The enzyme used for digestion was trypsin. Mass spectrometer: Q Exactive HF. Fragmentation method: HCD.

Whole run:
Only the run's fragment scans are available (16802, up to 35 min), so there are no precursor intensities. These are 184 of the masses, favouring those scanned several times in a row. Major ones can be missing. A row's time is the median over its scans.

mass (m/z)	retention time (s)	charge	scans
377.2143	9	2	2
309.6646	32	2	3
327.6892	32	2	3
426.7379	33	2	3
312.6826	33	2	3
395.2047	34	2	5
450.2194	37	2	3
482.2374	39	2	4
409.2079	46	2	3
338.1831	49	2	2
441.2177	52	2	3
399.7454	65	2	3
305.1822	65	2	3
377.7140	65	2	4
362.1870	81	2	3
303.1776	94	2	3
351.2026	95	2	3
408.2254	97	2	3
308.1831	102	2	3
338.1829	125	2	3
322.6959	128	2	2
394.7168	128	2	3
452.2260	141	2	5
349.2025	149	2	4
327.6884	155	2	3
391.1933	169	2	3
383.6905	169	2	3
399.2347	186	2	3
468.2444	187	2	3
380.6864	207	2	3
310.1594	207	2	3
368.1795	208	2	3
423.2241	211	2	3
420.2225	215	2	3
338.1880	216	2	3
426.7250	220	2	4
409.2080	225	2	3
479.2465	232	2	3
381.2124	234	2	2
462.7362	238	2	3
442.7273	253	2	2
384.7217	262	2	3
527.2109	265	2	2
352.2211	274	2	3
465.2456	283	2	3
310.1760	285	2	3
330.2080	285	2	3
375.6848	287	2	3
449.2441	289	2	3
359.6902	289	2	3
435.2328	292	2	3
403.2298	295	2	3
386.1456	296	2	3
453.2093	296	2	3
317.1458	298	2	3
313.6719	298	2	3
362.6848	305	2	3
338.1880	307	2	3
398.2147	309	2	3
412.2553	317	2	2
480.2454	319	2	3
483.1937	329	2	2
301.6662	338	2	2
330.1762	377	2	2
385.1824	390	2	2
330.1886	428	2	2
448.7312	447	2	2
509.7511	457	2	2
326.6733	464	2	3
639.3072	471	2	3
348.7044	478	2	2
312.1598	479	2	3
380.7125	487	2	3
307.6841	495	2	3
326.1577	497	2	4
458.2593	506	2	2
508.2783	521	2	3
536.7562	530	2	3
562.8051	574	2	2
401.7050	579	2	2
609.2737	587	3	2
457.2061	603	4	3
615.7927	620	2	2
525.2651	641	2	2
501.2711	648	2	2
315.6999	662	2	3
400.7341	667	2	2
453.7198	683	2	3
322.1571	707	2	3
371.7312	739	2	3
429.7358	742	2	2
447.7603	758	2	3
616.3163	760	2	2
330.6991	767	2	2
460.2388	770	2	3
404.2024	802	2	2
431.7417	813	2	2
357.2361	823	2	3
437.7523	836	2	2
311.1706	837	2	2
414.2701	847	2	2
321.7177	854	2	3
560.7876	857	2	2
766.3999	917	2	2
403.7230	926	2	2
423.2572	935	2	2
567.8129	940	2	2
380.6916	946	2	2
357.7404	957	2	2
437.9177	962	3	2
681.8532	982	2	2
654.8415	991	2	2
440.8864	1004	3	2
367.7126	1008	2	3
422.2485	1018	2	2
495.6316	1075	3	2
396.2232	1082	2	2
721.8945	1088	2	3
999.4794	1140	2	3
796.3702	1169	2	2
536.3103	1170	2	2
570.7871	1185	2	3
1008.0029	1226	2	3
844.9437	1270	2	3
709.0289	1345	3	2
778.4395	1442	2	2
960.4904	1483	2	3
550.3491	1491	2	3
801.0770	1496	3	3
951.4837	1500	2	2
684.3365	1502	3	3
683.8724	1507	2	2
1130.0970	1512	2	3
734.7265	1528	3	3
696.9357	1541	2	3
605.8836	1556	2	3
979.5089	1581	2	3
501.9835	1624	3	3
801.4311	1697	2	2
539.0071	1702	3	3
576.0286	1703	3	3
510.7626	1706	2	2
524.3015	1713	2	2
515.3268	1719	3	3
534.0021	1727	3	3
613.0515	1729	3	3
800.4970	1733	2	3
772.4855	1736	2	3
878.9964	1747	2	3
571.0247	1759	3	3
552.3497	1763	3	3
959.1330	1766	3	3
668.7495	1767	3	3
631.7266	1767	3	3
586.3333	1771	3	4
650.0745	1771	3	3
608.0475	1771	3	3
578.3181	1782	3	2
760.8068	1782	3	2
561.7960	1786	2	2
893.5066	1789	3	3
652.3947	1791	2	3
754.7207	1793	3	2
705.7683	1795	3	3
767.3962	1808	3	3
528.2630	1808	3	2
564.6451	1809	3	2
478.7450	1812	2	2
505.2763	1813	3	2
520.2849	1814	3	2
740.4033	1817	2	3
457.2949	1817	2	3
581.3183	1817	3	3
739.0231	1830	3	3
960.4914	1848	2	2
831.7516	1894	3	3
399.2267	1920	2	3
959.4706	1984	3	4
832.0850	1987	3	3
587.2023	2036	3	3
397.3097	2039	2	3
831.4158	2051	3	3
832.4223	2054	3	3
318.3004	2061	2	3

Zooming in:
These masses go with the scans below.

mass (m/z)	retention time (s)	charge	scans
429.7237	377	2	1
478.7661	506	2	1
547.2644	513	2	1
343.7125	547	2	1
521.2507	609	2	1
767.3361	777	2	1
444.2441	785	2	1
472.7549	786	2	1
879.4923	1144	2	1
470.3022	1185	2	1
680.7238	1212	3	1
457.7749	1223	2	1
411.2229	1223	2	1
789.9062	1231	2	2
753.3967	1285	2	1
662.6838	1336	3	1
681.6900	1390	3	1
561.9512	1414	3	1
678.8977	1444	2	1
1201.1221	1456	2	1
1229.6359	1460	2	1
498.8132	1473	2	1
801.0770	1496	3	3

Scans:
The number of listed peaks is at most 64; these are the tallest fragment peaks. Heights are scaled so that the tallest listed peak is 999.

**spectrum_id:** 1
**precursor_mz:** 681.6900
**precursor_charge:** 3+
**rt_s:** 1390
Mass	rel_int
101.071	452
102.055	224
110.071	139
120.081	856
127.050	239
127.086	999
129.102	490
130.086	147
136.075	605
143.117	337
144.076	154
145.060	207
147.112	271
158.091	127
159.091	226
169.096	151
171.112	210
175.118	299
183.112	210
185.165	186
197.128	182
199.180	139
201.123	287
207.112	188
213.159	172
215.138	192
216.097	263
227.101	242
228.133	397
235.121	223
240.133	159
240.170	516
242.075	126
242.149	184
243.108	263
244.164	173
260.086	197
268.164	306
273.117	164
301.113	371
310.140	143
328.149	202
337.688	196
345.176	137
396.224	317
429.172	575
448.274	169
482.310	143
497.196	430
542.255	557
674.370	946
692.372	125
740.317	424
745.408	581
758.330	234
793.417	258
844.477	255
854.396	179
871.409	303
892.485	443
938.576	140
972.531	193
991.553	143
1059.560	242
Annotated peaks: 147.112 y1 +K, 448.274 y4 +TLS, 674.370 y6 +PE, 337.688 y6^2, 745.408 y7 +A, 844.477 y8 +V, 972.531 y10 +GA, 1059.560 y11 +S, 301.113 b2 +(+57.02)-NE, 429.172 b3 +Q, 542.255 b4 +I, 758.330 b6 +SE, 871.409 b7 +L, 129.102 y1-18, 130.086 y1-17, 740.317 b6-18, 144.076 a1, 273.117 a2, 216.097 internal-SGA, 228.133 internal-GAV, 242.149 internal-AVA, 268.164 internal-VAP, 310.140 internal-PET-18, 328.149 internal-PET, 101.071 imm. Q, 102.055 imm. E
Peptide: (+57.02)-NEQISELLSGAVAPETLSK (70%)

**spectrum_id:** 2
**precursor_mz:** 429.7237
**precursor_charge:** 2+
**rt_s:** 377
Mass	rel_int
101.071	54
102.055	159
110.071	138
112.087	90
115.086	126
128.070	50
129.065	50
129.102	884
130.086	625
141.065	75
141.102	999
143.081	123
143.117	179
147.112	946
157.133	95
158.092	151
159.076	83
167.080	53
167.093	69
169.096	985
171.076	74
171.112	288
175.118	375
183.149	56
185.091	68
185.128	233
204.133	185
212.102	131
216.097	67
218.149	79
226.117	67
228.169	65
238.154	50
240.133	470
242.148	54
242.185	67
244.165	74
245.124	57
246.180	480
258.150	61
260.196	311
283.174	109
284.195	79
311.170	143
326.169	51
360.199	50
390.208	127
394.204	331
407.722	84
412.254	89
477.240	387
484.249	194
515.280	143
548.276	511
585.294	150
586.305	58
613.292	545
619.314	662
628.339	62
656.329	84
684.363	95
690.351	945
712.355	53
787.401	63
Annotated peaks: 175.118 y1 +R, 390.208 y4 +GAS, 477.240 y5 +S, 548.276 y6 +A, 619.314 y7 +A, 690.351 y8 +A, 787.401 y9 +P, 394.204 y9^2, 169.096 b2 +AP, 240.133 b3 +A, 311.170 b4 +A, 158.092 y1-17, 245.124 y2-17, 141.102 a2, 283.174 a4, 101.071 internal-GA-28, 115.086 internal-AA-28, 129.065 internal-GA, 141.065 internal-AS-18, 143.081 internal-AA, 159.076 internal-AS, 216.097 internal-ASG, 112.087 imm. R-17
Peptide: APAAASGASR (99%)

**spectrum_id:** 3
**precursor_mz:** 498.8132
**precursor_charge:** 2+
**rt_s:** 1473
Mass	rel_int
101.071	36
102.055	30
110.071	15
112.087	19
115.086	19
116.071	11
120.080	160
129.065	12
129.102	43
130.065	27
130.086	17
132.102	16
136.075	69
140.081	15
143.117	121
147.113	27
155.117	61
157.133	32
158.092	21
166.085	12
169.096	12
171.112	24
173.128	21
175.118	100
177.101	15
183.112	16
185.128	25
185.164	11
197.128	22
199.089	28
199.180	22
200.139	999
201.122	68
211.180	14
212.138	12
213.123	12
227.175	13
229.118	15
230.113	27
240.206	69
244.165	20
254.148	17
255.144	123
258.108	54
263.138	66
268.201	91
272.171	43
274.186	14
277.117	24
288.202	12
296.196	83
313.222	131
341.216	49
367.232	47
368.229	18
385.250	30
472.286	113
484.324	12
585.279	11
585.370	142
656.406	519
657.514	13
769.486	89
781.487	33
Annotated peaks: 175.118 y1 +R, 288.202 y2 +L, 472.286 y4 +PS, 585.370 y5 +L, 656.406 y6 +A, 769.486 y7 +L, 385.250 y7^2, 341.216 b3 +(+57.02)-GLL, 158.092 y1-17, 200.139 a2, 313.222 a3, 157.133 internal-LA-28, 173.128 internal-SL-28, 183.112 internal-SL-18, 185.128 internal-LA, 199.180 internal-LL-28, 201.122 internal-SL, 227.175 internal-LL, 112.087 imm. R-17
Peptide: (+57.02)-GLLALPSLR (70%)

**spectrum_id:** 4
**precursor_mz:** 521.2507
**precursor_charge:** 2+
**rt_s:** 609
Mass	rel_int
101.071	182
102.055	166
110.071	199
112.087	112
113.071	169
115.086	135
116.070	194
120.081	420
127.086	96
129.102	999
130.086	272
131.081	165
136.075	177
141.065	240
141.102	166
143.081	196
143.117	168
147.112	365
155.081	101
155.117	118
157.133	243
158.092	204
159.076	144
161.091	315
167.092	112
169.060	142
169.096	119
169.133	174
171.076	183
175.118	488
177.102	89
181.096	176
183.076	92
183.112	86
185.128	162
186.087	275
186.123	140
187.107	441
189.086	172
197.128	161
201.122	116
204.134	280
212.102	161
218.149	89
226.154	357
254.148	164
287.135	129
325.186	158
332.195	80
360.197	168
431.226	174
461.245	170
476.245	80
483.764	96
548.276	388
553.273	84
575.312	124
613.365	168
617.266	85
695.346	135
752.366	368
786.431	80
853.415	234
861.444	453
Annotated peaks: 175.118 y1 +R, 360.197 y4 +GGA, 461.245 y5 +T, 548.276 y6 +S, 695.346 y7 +F, 752.366 y8 +G, 853.415 y9 +T, 189.086 b2 +TS, 158.092 y1-17, 171.076 b2-18, 161.091 a2, 186.087 internal-GGA, 287.135 internal-TGGA, 112.087 imm. R-17, 120.081 imm. F
Peptide: TSTGFSTGGAR (99%)

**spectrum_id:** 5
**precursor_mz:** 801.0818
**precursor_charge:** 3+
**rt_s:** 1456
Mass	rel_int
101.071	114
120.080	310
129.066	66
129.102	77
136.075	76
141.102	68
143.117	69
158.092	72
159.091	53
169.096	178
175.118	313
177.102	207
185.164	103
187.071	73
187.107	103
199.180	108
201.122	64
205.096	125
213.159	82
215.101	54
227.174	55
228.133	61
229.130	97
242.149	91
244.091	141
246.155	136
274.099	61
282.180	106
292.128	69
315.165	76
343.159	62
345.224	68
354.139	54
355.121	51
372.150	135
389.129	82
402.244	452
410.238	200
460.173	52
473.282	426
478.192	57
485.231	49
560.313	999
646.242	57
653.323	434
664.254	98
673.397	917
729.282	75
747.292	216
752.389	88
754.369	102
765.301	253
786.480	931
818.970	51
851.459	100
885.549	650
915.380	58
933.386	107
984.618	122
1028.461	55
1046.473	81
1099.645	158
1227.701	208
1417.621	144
Annotated peaks: 175.118 y1 +R, 246.155 y2 +A, 345.224 y3 +V, 402.244 y4 +G, 473.282 y5 +A, 560.313 y6 +S, 673.397 y7 +I, 786.480 y8 +L, 885.549 y9 +V, 984.618 y10 +V, 1099.645 y11 +D, 1227.701 y13 +GA, 818.970 y17^2, 205.096 b2 +GF, 292.128 b3 +S, 478.192 b5 +GE, 664.254 b7 +DA, 765.301 b8 +T, 933.386 b10 +PA, 1046.473 b11 +L, 1417.621 b15, 158.092 y1-17, 229.130 y2-17, 646.242 b7-18, 747.292 b8-18, 915.380 b10-18, 1028.461 b11-18, 177.102 a2, 129.066 internal-GA, 141.102 internal-PA-28, 169.096 internal-PA, 185.164 internal-VL-28, 187.071 internal-GE, 187.107 internal-DV-28, 199.180 internal-LI-28, 201.122 internal-IS, 213.159 internal-VL, 215.101 internal-DV, 227.174 internal-LI, 228.133 internal-AGV, 242.149 internal-LQ, 244.091 internal-GAD, 282.180 internal-PAL, 315.165 internal-SAGV, 343.159 internal-GADV, 372.150 internal-QGAD, 389.129 internal-SGED, 410.238 internal-PALQ, 101.071 imm. Q, 120.080 imm. F
Peptide: GFSGEDATPALQGADVVLISAGVAR (99%)

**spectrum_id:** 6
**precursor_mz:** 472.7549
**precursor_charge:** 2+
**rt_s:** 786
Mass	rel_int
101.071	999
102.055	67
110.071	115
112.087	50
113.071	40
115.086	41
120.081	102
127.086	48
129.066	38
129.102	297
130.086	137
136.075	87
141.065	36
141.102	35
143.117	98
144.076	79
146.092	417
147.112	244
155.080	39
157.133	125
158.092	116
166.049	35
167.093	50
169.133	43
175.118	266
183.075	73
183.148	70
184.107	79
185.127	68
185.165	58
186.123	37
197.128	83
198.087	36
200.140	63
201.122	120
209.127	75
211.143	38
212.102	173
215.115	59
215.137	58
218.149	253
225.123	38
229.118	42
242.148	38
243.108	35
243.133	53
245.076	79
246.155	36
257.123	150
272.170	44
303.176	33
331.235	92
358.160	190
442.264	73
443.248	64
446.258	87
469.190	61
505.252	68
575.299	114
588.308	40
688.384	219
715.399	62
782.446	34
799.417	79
Annotated peaks: 147.112 y1 +K, 218.149 y2 +A, 331.235 y3 +I, 446.258 y4 +D, 575.299 y5 +E, 688.384 y6 +L, 129.066 b1 +(+57.02)-A, 257.123 b2 +Q, 129.102 y1-18, 130.086 y1-17, 200.140 y2-18, 201.122 y2-17, 799.417 y7-17, 101.071 a1, 358.160 internal-LED, 102.055 imm. E
Peptide: (+57.02)-AQLEDIAK (90%)

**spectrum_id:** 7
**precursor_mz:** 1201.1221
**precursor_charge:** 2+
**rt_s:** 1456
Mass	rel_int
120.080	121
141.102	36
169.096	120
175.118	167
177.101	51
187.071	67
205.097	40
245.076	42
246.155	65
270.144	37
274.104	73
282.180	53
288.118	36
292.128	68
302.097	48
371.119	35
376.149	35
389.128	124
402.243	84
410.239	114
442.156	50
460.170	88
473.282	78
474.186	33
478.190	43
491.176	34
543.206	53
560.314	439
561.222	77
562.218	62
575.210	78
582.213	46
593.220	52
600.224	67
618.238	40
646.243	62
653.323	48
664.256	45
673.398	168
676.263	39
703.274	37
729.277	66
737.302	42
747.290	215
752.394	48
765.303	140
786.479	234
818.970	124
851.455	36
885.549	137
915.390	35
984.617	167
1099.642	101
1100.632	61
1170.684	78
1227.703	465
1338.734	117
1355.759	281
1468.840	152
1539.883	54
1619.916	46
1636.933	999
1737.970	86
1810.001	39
The same neutral mass as scan 5, at another charge and at about the same time. The peaks in common include scan 5's y6, y7, y8, y9, y10, y11, y13 and y17^2.
Annotated peaks: 175.118 y1 +R, 246.155 y2 +A, 402.243 y4 +GV, 473.282 y5 +A, 560.314 y6 +S, 673.398 y7 +I, 786.479 y8 +L, 885.549 y9 +V, 984.617 y10 +V, 1099.642 y11 +D, 1170.684 y12 +A, 1227.703 y13 +G, 1355.759 y14 +Q, 1468.840 y15 +L, 1539.883 y16 +A, 1636.933 y17 +P, 818.970 y17^2, 1737.970 y18 +T, 205.097 b2 +GF, 292.128 b3 +S, 478.190 b5 +GE, 593.220 b6 +D, 664.256 b7 +A, 765.303 b8 +T, 1338.734 y14-17, 1619.916 y17-17, 575.210 b6-18, 646.243 b7-18, 747.290 b8-18, 915.390 b10-18, 177.101 a2, 141.102 internal-PA-28, 169.096 internal-PA, 187.071 internal-GE, 245.076 internal-ED, 270.144 internal-ATP, 274.104 internal-SGE, 282.180 internal-PAL, 288.118 internal-DAT, 302.097 internal-GED, 389.128 internal-SGED, 410.239 internal-PALQ, 120.080 imm. F
Peptide: GFSGEDATPALQGADVVLISAGVAR (99%)

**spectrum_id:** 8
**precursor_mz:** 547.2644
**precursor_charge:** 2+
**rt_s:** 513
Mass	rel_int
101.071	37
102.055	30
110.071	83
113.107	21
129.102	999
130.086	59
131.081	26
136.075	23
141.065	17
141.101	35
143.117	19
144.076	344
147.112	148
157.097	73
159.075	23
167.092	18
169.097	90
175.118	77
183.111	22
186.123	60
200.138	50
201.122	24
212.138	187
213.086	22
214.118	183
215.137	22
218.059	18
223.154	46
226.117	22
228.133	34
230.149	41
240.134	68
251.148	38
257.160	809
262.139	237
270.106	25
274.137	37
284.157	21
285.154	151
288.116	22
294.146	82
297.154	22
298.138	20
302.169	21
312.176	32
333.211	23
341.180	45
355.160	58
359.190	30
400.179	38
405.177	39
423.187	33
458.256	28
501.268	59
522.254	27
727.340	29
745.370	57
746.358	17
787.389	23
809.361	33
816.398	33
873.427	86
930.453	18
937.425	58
Annotated peaks: 147.112 y1 +K, 294.146 y2 +M(+15.99), 423.187 y3 +E, 522.254 y4 +V, 809.361 y7 +GTE, 937.425 y9 +GA, 157.097 b1 +(+57.02)-V, 214.118 b2 +G, 285.154 b3 +A, 130.086 y1-17, 230.149 y2-64, 359.190 y3-64, 405.177 y3-18, 458.256 y4-64, 745.370 y7-64, 873.427 y9-64, 129.102 a1, 186.123 a2, 257.160 a3, 131.081 internal-GT-28, 141.065 internal-GT-18, 159.075 internal-GT, 270.106 internal-GTE-18, 288.116 internal-GTE, 102.055 imm. E
Peptide: (+57.02)-VGAGTEVEM(+15.99)K (75%)

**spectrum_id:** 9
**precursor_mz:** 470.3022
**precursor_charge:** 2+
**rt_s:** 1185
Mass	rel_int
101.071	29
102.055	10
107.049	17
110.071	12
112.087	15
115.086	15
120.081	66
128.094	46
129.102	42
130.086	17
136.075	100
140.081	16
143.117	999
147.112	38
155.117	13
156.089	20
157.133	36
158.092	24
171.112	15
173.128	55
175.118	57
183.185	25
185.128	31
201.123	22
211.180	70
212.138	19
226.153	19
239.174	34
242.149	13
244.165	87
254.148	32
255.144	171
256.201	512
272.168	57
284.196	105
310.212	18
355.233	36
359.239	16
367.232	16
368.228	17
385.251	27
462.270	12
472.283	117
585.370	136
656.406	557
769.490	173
Annotated peaks: 175.118 y1 +R, 472.283 y4 +PSL, 585.370 y5 +L, 656.406 y6 +A, 769.490 y7 +L, 385.251 y7^2, 171.112 b2 +GL, 284.196 b3 +L, 355.233 b4 +A, 158.092 y1-17, 143.117 a2, 256.201 a3, 157.133 internal-LA-28, 173.128 internal-SL-28, 185.128 internal-LA, 201.123 internal-SL, 112.087 imm. R-17
Peptide: GLLALPSLR (95%)

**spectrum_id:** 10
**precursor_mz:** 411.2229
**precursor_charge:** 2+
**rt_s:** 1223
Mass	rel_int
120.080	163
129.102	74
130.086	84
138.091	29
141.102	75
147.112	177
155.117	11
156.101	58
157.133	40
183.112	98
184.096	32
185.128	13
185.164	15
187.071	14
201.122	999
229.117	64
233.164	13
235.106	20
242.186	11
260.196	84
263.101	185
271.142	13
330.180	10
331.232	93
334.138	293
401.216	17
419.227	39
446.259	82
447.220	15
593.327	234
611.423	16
Annotated peaks: 147.112 y1 +K, 260.196 y2 +I, 331.232 y3 +A, 446.259 y4 +D, 593.327 y5 +F, 229.117 b2 +DL, 129.102 y1-18, 130.086 y1-17, 242.186 y2-18, 201.122 a2, 157.133 internal-AI-28, 185.128 internal-AI, 187.071 internal-DA, 235.106 internal-FD-28, 263.101 internal-FD, 334.138 internal-FDA, 447.220 internal-LFDA, 120.080 imm. F
Peptide: DLFDAIK (99%)

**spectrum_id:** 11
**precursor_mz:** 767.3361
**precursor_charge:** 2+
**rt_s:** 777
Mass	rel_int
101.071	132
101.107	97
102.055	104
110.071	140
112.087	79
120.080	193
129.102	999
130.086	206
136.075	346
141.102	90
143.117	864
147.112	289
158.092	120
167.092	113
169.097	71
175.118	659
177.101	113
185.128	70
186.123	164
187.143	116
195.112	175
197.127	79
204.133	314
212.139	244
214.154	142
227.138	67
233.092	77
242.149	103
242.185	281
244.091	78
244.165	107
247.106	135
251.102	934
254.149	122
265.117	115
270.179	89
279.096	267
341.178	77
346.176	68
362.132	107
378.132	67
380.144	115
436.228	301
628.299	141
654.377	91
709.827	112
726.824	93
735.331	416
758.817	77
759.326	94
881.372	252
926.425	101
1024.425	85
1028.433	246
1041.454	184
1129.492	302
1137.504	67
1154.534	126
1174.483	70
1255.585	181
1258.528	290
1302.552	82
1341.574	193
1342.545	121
Annotated peaks: nothing assigned
Peptide: no confident match

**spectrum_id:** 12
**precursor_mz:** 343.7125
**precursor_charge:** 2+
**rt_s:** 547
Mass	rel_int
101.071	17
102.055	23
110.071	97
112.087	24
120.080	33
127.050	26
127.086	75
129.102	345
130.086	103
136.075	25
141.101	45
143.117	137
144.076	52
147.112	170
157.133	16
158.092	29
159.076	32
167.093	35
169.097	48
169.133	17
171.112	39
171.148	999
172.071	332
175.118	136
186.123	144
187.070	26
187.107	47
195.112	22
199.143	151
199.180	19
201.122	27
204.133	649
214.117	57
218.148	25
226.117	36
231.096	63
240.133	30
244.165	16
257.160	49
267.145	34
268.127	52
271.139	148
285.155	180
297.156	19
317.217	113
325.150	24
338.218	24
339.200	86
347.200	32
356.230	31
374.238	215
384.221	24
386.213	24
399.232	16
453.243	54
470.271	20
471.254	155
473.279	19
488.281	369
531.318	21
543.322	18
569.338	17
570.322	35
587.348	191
Annotated peaks: 147.112 y1 +K, 204.133 y2 +G, 317.217 y3 +L, 374.238 y4 +G, 488.281 y5 +N, 587.348 y6 +V, 199.143 b2 +VV, 129.102 y1-18, 130.086 y1-17, 186.123 y2-18, 187.107 y2-17, 356.230 y4-18, 471.254 y5-17, 570.322 y6-17, 171.148 a2, 143.117 internal-GL-28, 144.076 internal-NG-28, 171.112 internal-GL, 172.071 internal-NG, 214.117 internal-VN, 271.139 internal-VNG, 285.155 internal-NGL, 384.221 internal-VNGL
Peptide: VVNGLGK (99%)

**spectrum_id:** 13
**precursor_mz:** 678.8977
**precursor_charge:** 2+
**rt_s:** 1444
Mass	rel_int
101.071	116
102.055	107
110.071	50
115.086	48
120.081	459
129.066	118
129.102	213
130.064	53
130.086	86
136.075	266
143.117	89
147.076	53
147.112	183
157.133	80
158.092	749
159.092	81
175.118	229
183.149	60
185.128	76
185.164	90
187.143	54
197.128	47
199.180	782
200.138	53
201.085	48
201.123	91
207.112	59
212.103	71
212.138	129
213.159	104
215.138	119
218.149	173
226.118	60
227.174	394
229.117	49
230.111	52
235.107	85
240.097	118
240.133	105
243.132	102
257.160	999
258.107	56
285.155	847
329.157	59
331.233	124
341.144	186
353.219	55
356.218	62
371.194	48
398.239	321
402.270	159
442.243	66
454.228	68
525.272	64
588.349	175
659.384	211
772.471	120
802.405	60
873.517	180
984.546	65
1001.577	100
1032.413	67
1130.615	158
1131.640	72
Annotated peaks: 147.112 y1 +K, 218.149 y2 +A, 331.233 y3 +L, 402.270 y4 +A, 588.349 y5 +W, 659.384 y6 +A, 772.471 y7 +L, 873.517 y8 +T, 1001.577 y9 +Q, 1130.615 y10 +E, 227.174 b2 +LL, 356.218 b3 +E, 129.102 y1-18, 130.086 y1-17, 200.138 y2-18, 201.123 y2-17, 984.546 y9-17, 199.180 a2, 329.157 internal-AWA, 371.194 internal-LEQ, 442.243 internal-LAWA, 101.071 imm. Q, 102.055 imm. E, 159.092 imm. W
Peptide: LLEQTLAWALAK (99%)

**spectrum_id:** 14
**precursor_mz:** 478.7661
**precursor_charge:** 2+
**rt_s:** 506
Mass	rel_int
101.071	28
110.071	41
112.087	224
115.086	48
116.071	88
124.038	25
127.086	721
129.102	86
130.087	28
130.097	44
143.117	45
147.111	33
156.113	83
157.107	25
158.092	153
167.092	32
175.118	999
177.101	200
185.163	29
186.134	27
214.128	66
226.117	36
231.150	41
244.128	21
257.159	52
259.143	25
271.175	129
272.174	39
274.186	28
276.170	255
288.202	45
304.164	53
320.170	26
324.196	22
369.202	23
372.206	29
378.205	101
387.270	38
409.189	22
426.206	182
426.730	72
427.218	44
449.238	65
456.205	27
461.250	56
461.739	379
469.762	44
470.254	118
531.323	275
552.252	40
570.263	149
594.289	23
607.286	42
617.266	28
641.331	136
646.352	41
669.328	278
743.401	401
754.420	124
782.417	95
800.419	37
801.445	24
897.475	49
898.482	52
Annotated peaks: 175.118 y1 +R, 288.202 y2 +I, 387.270 y3 +V, 531.323 y5 +GS, 646.352 y6 +D, 743.401 y7 +P, 372.206 y7^2, 214.128 b1 +(+57.02)-R, 426.206 b3 +PD, 570.263 b5 +GS, 669.328 b6 +V, 782.417 b7 +I, 157.107 y1-18, 158.092 y1-17, 271.175 y2-17, 257.159 y5-18^2, 552.252 b5-18, 186.134 a1, 641.331 a6, 754.420 a7, 469.762 prec-18^2, 470.254 prec-17^2, 226.117 internal-GSV-18, 244.128 internal-GSV, 456.205 internal-PDGSV, 112.087 imm. R-17
Peptide: (+57.02)-RPDGSVIR (85%)

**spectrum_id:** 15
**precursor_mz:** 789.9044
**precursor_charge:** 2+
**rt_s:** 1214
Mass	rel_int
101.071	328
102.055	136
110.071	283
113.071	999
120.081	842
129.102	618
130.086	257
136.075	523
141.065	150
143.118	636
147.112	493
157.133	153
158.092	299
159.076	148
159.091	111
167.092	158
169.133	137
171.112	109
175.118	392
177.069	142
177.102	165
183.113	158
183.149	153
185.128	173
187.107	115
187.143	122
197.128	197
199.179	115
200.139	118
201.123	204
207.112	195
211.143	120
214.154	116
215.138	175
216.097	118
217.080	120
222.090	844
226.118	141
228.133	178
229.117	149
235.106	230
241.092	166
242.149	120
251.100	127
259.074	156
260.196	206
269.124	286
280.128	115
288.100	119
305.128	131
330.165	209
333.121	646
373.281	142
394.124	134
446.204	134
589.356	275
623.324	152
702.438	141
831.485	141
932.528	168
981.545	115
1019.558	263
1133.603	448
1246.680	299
Annotated peaks: 147.112 y1 +K, 260.196 y2 +I, 373.281 y3 +L, 589.356 y5 +SE, 702.438 y6 +I, 831.485 y7 +E, 932.528 y8 +T, 1019.558 y9 +S, 1133.603 y10 +N, 1246.680 y11 +L, 333.121 b2 +(+57.02)-M(+15.99)Q, 446.204 b3 +L, 129.102 y1-18, 130.086 y1-17, 269.124 b2-64, 177.069 a1, 305.128 a2, 330.165 internal-EIS, 101.071 imm. Q, 102.055 imm. E
Peptide: (+57.02)-M(+15.99)QLNSTEISELIK (70%)

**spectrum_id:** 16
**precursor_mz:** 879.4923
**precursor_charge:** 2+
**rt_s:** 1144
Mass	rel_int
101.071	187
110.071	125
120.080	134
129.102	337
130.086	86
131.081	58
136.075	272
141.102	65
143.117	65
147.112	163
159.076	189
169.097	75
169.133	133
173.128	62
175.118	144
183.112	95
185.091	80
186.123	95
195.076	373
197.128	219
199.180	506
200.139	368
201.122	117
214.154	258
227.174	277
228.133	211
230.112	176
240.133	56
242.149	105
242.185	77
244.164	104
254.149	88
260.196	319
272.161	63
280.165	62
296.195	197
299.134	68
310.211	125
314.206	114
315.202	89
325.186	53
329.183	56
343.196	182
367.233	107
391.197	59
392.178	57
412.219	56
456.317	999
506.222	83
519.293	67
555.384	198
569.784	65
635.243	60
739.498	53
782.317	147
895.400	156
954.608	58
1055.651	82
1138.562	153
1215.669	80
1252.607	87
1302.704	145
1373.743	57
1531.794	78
Annotated peaks: 147.112 y1 +K, 260.196 y2 +L, 456.317 y4 +PV, 555.384 y5 +V, 739.498 y7 +AI, 1055.651 y10 +TTN, 1215.669 y11 +C(+57.02), 1302.704 y12 +S, 1373.743 y13 +A, 227.174 b2 +II, 314.206 b3 +S, 129.102 y1-18, 130.086 y1-17, 242.185 y2-18, 296.195 b3-18, 367.233 b4-18, 199.180 a2, 230.112 internal-SAA, 254.149 internal-ISA-18, 272.161 internal-ISA, 310.211 internal-IVP, 343.196 internal-ISAA
Peptide: IISAASC(+57.02)TTNAIVPVLK (99%)

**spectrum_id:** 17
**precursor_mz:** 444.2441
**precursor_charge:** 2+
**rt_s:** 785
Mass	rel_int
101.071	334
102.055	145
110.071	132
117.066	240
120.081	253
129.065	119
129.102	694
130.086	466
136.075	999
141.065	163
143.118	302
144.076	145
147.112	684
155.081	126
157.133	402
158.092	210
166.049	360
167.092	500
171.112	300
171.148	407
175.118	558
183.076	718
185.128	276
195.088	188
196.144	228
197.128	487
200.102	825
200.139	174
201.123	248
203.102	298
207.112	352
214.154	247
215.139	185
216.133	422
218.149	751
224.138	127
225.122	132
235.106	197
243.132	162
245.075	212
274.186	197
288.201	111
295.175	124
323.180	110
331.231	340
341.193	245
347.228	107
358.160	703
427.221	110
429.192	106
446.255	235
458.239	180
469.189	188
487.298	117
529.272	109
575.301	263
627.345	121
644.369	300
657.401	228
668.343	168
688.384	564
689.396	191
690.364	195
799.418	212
Compared with scan 6, the neutral mass is about 57.02 Da lighter. Recurring here: that scan's y1, y2, y3, y4, y5 and y6. Shifted by that mass: scan 6's b2 to 200.102.
Annotated peaks: 147.112 y1 +K, 218.149 y2 +A, 331.231 y3 +I, 446.255 y4 +D, 575.301 y5 +E, 688.384 y6 +L, 200.102 b2 +AQ, 129.102 y1-18, 130.086 y1-17, 200.139 y2-18, 201.123 y2-17, 799.418 y7-17, 183.076 b2-17, 295.175 b3-18, 358.160 internal-LED, 101.071 imm. Q, 102.055 imm. E
Peptide: AQLEDIAK (95%)

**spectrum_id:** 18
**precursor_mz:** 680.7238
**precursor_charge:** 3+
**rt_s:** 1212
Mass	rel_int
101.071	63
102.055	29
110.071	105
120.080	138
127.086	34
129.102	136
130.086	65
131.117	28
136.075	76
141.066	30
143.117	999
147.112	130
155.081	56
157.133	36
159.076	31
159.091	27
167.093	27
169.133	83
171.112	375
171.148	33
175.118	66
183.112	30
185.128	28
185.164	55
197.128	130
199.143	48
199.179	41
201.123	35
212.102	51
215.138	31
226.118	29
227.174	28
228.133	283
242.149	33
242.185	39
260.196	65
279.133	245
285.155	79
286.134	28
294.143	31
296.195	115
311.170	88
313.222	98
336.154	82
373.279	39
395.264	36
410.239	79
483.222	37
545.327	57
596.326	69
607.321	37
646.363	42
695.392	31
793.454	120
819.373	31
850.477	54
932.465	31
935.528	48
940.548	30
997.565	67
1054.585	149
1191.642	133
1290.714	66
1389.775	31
Annotated peaks: 147.112 y1 +K, 260.196 y2 +L, 373.279 y3 +L, 545.327 y5 +GD, 940.548 y9, 997.565 y10 +G, 1054.585 y11 +G, 1191.642 y12 +H, 596.326 y12^2, 1290.714 y13 +V, 1389.775 y14 +V, 695.392 y14^2, 793.454 y16^2 +PV, 850.477 y17^2 +N, 935.528 y19^2 +GI, 171.112 b2 +AV, 228.133 b3 +G, 129.102 y1-18, 130.086 y1-17, 242.185 y2-18, 143.117 a2, 127.086 internal-GP-28, 155.081 internal-GP, 169.133 internal-PV-28, 171.148 internal-VV-28, 197.128 internal-PV, 199.143 internal-VV, 199.179 internal-LL-28, 212.102 internal-NP, 226.118 internal-PQ, 227.174 internal-LL, 242.149 internal-QI, 285.155 internal-GIN, 296.195 internal-PVV, 311.170 internal-NPV, 395.264 internal-PVVV, 410.239 internal-NPVV, 101.071 imm. Q, 110.071 imm. H
Peptide: AVGINPVVVHGGGPQIGDLLK (99%)

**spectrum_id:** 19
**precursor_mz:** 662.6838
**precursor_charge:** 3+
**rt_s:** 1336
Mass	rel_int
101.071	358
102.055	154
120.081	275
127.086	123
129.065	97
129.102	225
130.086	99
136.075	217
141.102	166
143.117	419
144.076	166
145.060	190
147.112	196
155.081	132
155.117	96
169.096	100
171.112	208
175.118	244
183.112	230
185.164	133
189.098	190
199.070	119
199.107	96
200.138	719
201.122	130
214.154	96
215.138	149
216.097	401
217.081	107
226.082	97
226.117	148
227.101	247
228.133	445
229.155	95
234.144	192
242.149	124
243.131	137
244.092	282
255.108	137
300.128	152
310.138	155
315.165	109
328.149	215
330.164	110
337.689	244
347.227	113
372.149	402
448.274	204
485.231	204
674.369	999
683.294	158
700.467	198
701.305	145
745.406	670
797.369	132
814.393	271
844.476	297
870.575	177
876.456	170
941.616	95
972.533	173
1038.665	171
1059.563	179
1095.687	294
Annotated peaks: 147.112 y1 +K, 234.144 y2 +S, 347.227 y3 +L, 448.274 y4 +T, 674.369 y6 +PE, 337.689 y6^2, 745.406 y7 +A, 844.476 y8 +V, 972.533 y10 +GA, 1059.563 y11 +S, 244.092 b2 +NE, 372.149 b3 +Q, 485.231 b4 +I, 701.305 b6 +SE, 814.393 b7 +L, 129.102 y1-18, 130.086 y1-17, 226.082 b2-18, 683.294 b6-18, 797.369 b7-17, 216.097 a2, 228.133 internal-GAV, 242.149 internal-AVA, 310.138 internal-PET-18, 315.165 internal-SGAV, 328.149 internal-PET, 330.164 internal-ISE, 101.071 imm. Q, 102.055 imm. E
Peptide: NEQISELLSGAVAPETLSK (99%)

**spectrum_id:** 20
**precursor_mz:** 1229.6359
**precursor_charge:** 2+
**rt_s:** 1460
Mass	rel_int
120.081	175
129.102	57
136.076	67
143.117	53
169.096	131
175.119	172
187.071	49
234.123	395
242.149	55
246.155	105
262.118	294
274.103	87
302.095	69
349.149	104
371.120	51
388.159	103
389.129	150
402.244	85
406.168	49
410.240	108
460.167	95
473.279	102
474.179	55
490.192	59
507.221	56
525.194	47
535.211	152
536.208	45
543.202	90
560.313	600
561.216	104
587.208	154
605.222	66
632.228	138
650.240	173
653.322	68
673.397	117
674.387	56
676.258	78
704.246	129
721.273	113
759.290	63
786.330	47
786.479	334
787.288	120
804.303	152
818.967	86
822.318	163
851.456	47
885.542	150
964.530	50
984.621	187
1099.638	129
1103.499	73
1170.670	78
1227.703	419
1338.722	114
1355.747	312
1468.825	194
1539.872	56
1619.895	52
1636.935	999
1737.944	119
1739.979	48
Against scan 7, this peptide measures about 57.03 Da heavier. The peaks in common include scan 7's y11, y12, y13, y14, y15, y16, y17 and y17^2. Moved by the same mass: that scan's b2 to 262.118, b3 to 349.149, b5 to 535.211, b6 to 650.240, b7 to 721.273.
Annotated peaks: 175.119 y1 +R, 246.155 y2 +A, 402.244 y4 +GV, 473.279 y5 +A, 560.313 y6 +S, 673.397 y7 +I, 786.479 y8 +L, 885.542 y9 +V, 984.621 y10 +V, 1099.638 y11 +D, 1170.670 y12 +A, 1227.703 y13 +G, 1355.747 y14 +Q, 1468.825 y15 +L, 1539.872 y16 +A, 1636.935 y17 +P, 818.967 y17^2, 262.118 b2 +(+57.02)-GF, 349.149 b3 +S, 406.168 b4 +G, 535.211 b5 +E, 650.240 b6 +D, 721.273 b7 +A, 822.318 b8 +T, 1103.499 b11 +PAL, 1338.722 y14-17, 1619.895 y17-17, 388.159 b4-18, 632.228 b6-18, 804.303 b8-18, 234.123 a2, 507.221 a5, 169.096 internal-PA, 187.071 internal-GE, 242.149 internal-LQ, 274.103 internal-SGE, 302.095 internal-GED, 389.129 internal-SGED, 410.240 internal-PALQ, 120.081 imm. F
Peptide: (+57.02)-GFSGEDATPALQGADVVLISAGVAR (70%)

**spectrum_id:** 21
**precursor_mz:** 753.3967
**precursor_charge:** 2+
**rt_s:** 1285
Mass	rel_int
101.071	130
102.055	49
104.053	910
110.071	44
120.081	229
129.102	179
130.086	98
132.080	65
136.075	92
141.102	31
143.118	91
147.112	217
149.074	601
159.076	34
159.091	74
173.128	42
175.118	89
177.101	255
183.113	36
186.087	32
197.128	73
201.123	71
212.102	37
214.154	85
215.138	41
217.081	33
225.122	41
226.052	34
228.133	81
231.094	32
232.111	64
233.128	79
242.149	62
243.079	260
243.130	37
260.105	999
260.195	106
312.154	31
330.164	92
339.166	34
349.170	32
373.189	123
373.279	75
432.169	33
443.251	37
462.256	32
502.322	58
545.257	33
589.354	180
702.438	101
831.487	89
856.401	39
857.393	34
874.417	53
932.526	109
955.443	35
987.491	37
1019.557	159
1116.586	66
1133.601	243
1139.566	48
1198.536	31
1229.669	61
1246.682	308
Annotated peaks: 147.112 y1 +K, 260.195 y2 +I, 373.279 y3 +L, 502.322 y4 +E, 589.354 y5 +S, 702.438 y6 +I, 932.526 y8 +TE, 1019.557 y9 +S, 1133.601 y10 +N, 1246.682 y11 +L, 260.105 b2 +MQ, 373.189 b3 +L, 129.102 y1-18, 130.086 y1-17, 243.079 b2-17, 232.111 a2, 173.128 internal-IS-28, 183.113 internal-IS-18, 201.123 internal-IS, 214.154 internal-QL-28, 217.081 internal-SE, 228.133 internal-LN, 231.094 internal-TE, 242.149 internal-QL, 312.154 internal-EIS-18, 330.164 internal-EIS, 432.169 internal-NSTE, 443.251 internal-ISEL, 101.071 imm. Q, 102.055 imm. E, 104.053 imm. M
Peptide: MQLNSTEISELIK (99%)

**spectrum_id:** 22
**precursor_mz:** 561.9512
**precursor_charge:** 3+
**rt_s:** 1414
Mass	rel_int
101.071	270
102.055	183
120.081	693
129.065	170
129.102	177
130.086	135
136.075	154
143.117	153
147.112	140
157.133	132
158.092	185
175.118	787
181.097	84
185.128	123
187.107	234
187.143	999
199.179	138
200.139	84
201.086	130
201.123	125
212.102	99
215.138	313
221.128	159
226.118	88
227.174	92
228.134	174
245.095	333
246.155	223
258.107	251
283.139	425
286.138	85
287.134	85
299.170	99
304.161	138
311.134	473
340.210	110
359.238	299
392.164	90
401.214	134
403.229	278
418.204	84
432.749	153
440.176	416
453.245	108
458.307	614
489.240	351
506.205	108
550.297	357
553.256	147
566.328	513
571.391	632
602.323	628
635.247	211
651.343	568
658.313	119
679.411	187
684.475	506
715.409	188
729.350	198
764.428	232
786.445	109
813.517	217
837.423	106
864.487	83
Annotated peaks: nothing assigned
Peptide: unassigned

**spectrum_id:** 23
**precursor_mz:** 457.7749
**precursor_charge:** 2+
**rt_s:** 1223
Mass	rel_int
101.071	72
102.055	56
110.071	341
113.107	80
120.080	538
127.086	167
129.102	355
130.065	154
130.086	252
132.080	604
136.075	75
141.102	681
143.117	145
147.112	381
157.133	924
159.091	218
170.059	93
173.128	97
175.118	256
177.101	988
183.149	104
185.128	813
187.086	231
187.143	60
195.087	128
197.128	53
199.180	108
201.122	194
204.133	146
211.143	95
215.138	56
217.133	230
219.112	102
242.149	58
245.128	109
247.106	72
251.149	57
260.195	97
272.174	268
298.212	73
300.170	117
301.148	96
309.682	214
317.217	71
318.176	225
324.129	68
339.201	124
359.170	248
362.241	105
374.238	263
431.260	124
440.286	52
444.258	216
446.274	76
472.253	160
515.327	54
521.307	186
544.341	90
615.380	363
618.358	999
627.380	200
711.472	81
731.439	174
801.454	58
Annotated peaks: 147.112 y1 +K, 204.133 y2 +G, 318.176 y3 +N, 431.260 y4 +L, 544.341 y5 +L, 615.380 y6 +A, 801.454 y7 +W, 300.170 b2 +LW, 129.102 y1-18, 130.086 y1-17, 301.148 y3-17, 272.174 a2, 159.091 imm. W
Peptide: LWALLNGK (99%)

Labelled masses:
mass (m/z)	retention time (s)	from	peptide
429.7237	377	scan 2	APAAASGASR
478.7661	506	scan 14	(+57.02)-RPDGSVIR
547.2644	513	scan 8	(+57.02)-VGAGTEVEM(+15.99)K (uncertain)
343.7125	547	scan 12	VVNGLGK
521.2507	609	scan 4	TSTGFSTGGAR
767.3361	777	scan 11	unassigned
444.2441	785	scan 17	AQLEDIAK
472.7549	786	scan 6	(+57.02)-AQLEDIAK
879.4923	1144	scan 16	IISAASC(+57.02)TTNAIVPVLK
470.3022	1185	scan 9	GLLALPSLR
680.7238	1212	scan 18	AVGINPVVVHGGGPQIGDLLK
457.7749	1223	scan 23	LWALLNGK
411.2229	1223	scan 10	DLFDAIK
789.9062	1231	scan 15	(+57.02)-M(+15.99)QLNSTEISELIK (uncertain)
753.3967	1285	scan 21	MQLNSTEISELIK
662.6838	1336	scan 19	NEQISELLSGAVAPETLSK
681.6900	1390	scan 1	(+57.02)-NEQISELLSGAVAPETLSK (uncertain)
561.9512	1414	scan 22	unassigned
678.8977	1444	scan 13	LLEQTLAWALAK
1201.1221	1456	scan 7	GFSGEDATPALQGADVVLISAGVAR
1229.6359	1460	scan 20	(+57.02)-GFSGEDATPALQGADVVLISAGVAR (uncertain)
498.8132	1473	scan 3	(+57.02)-GLLALPSLR (uncertain)
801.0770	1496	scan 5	GFSGEDATPALQGADVVLISAGVAR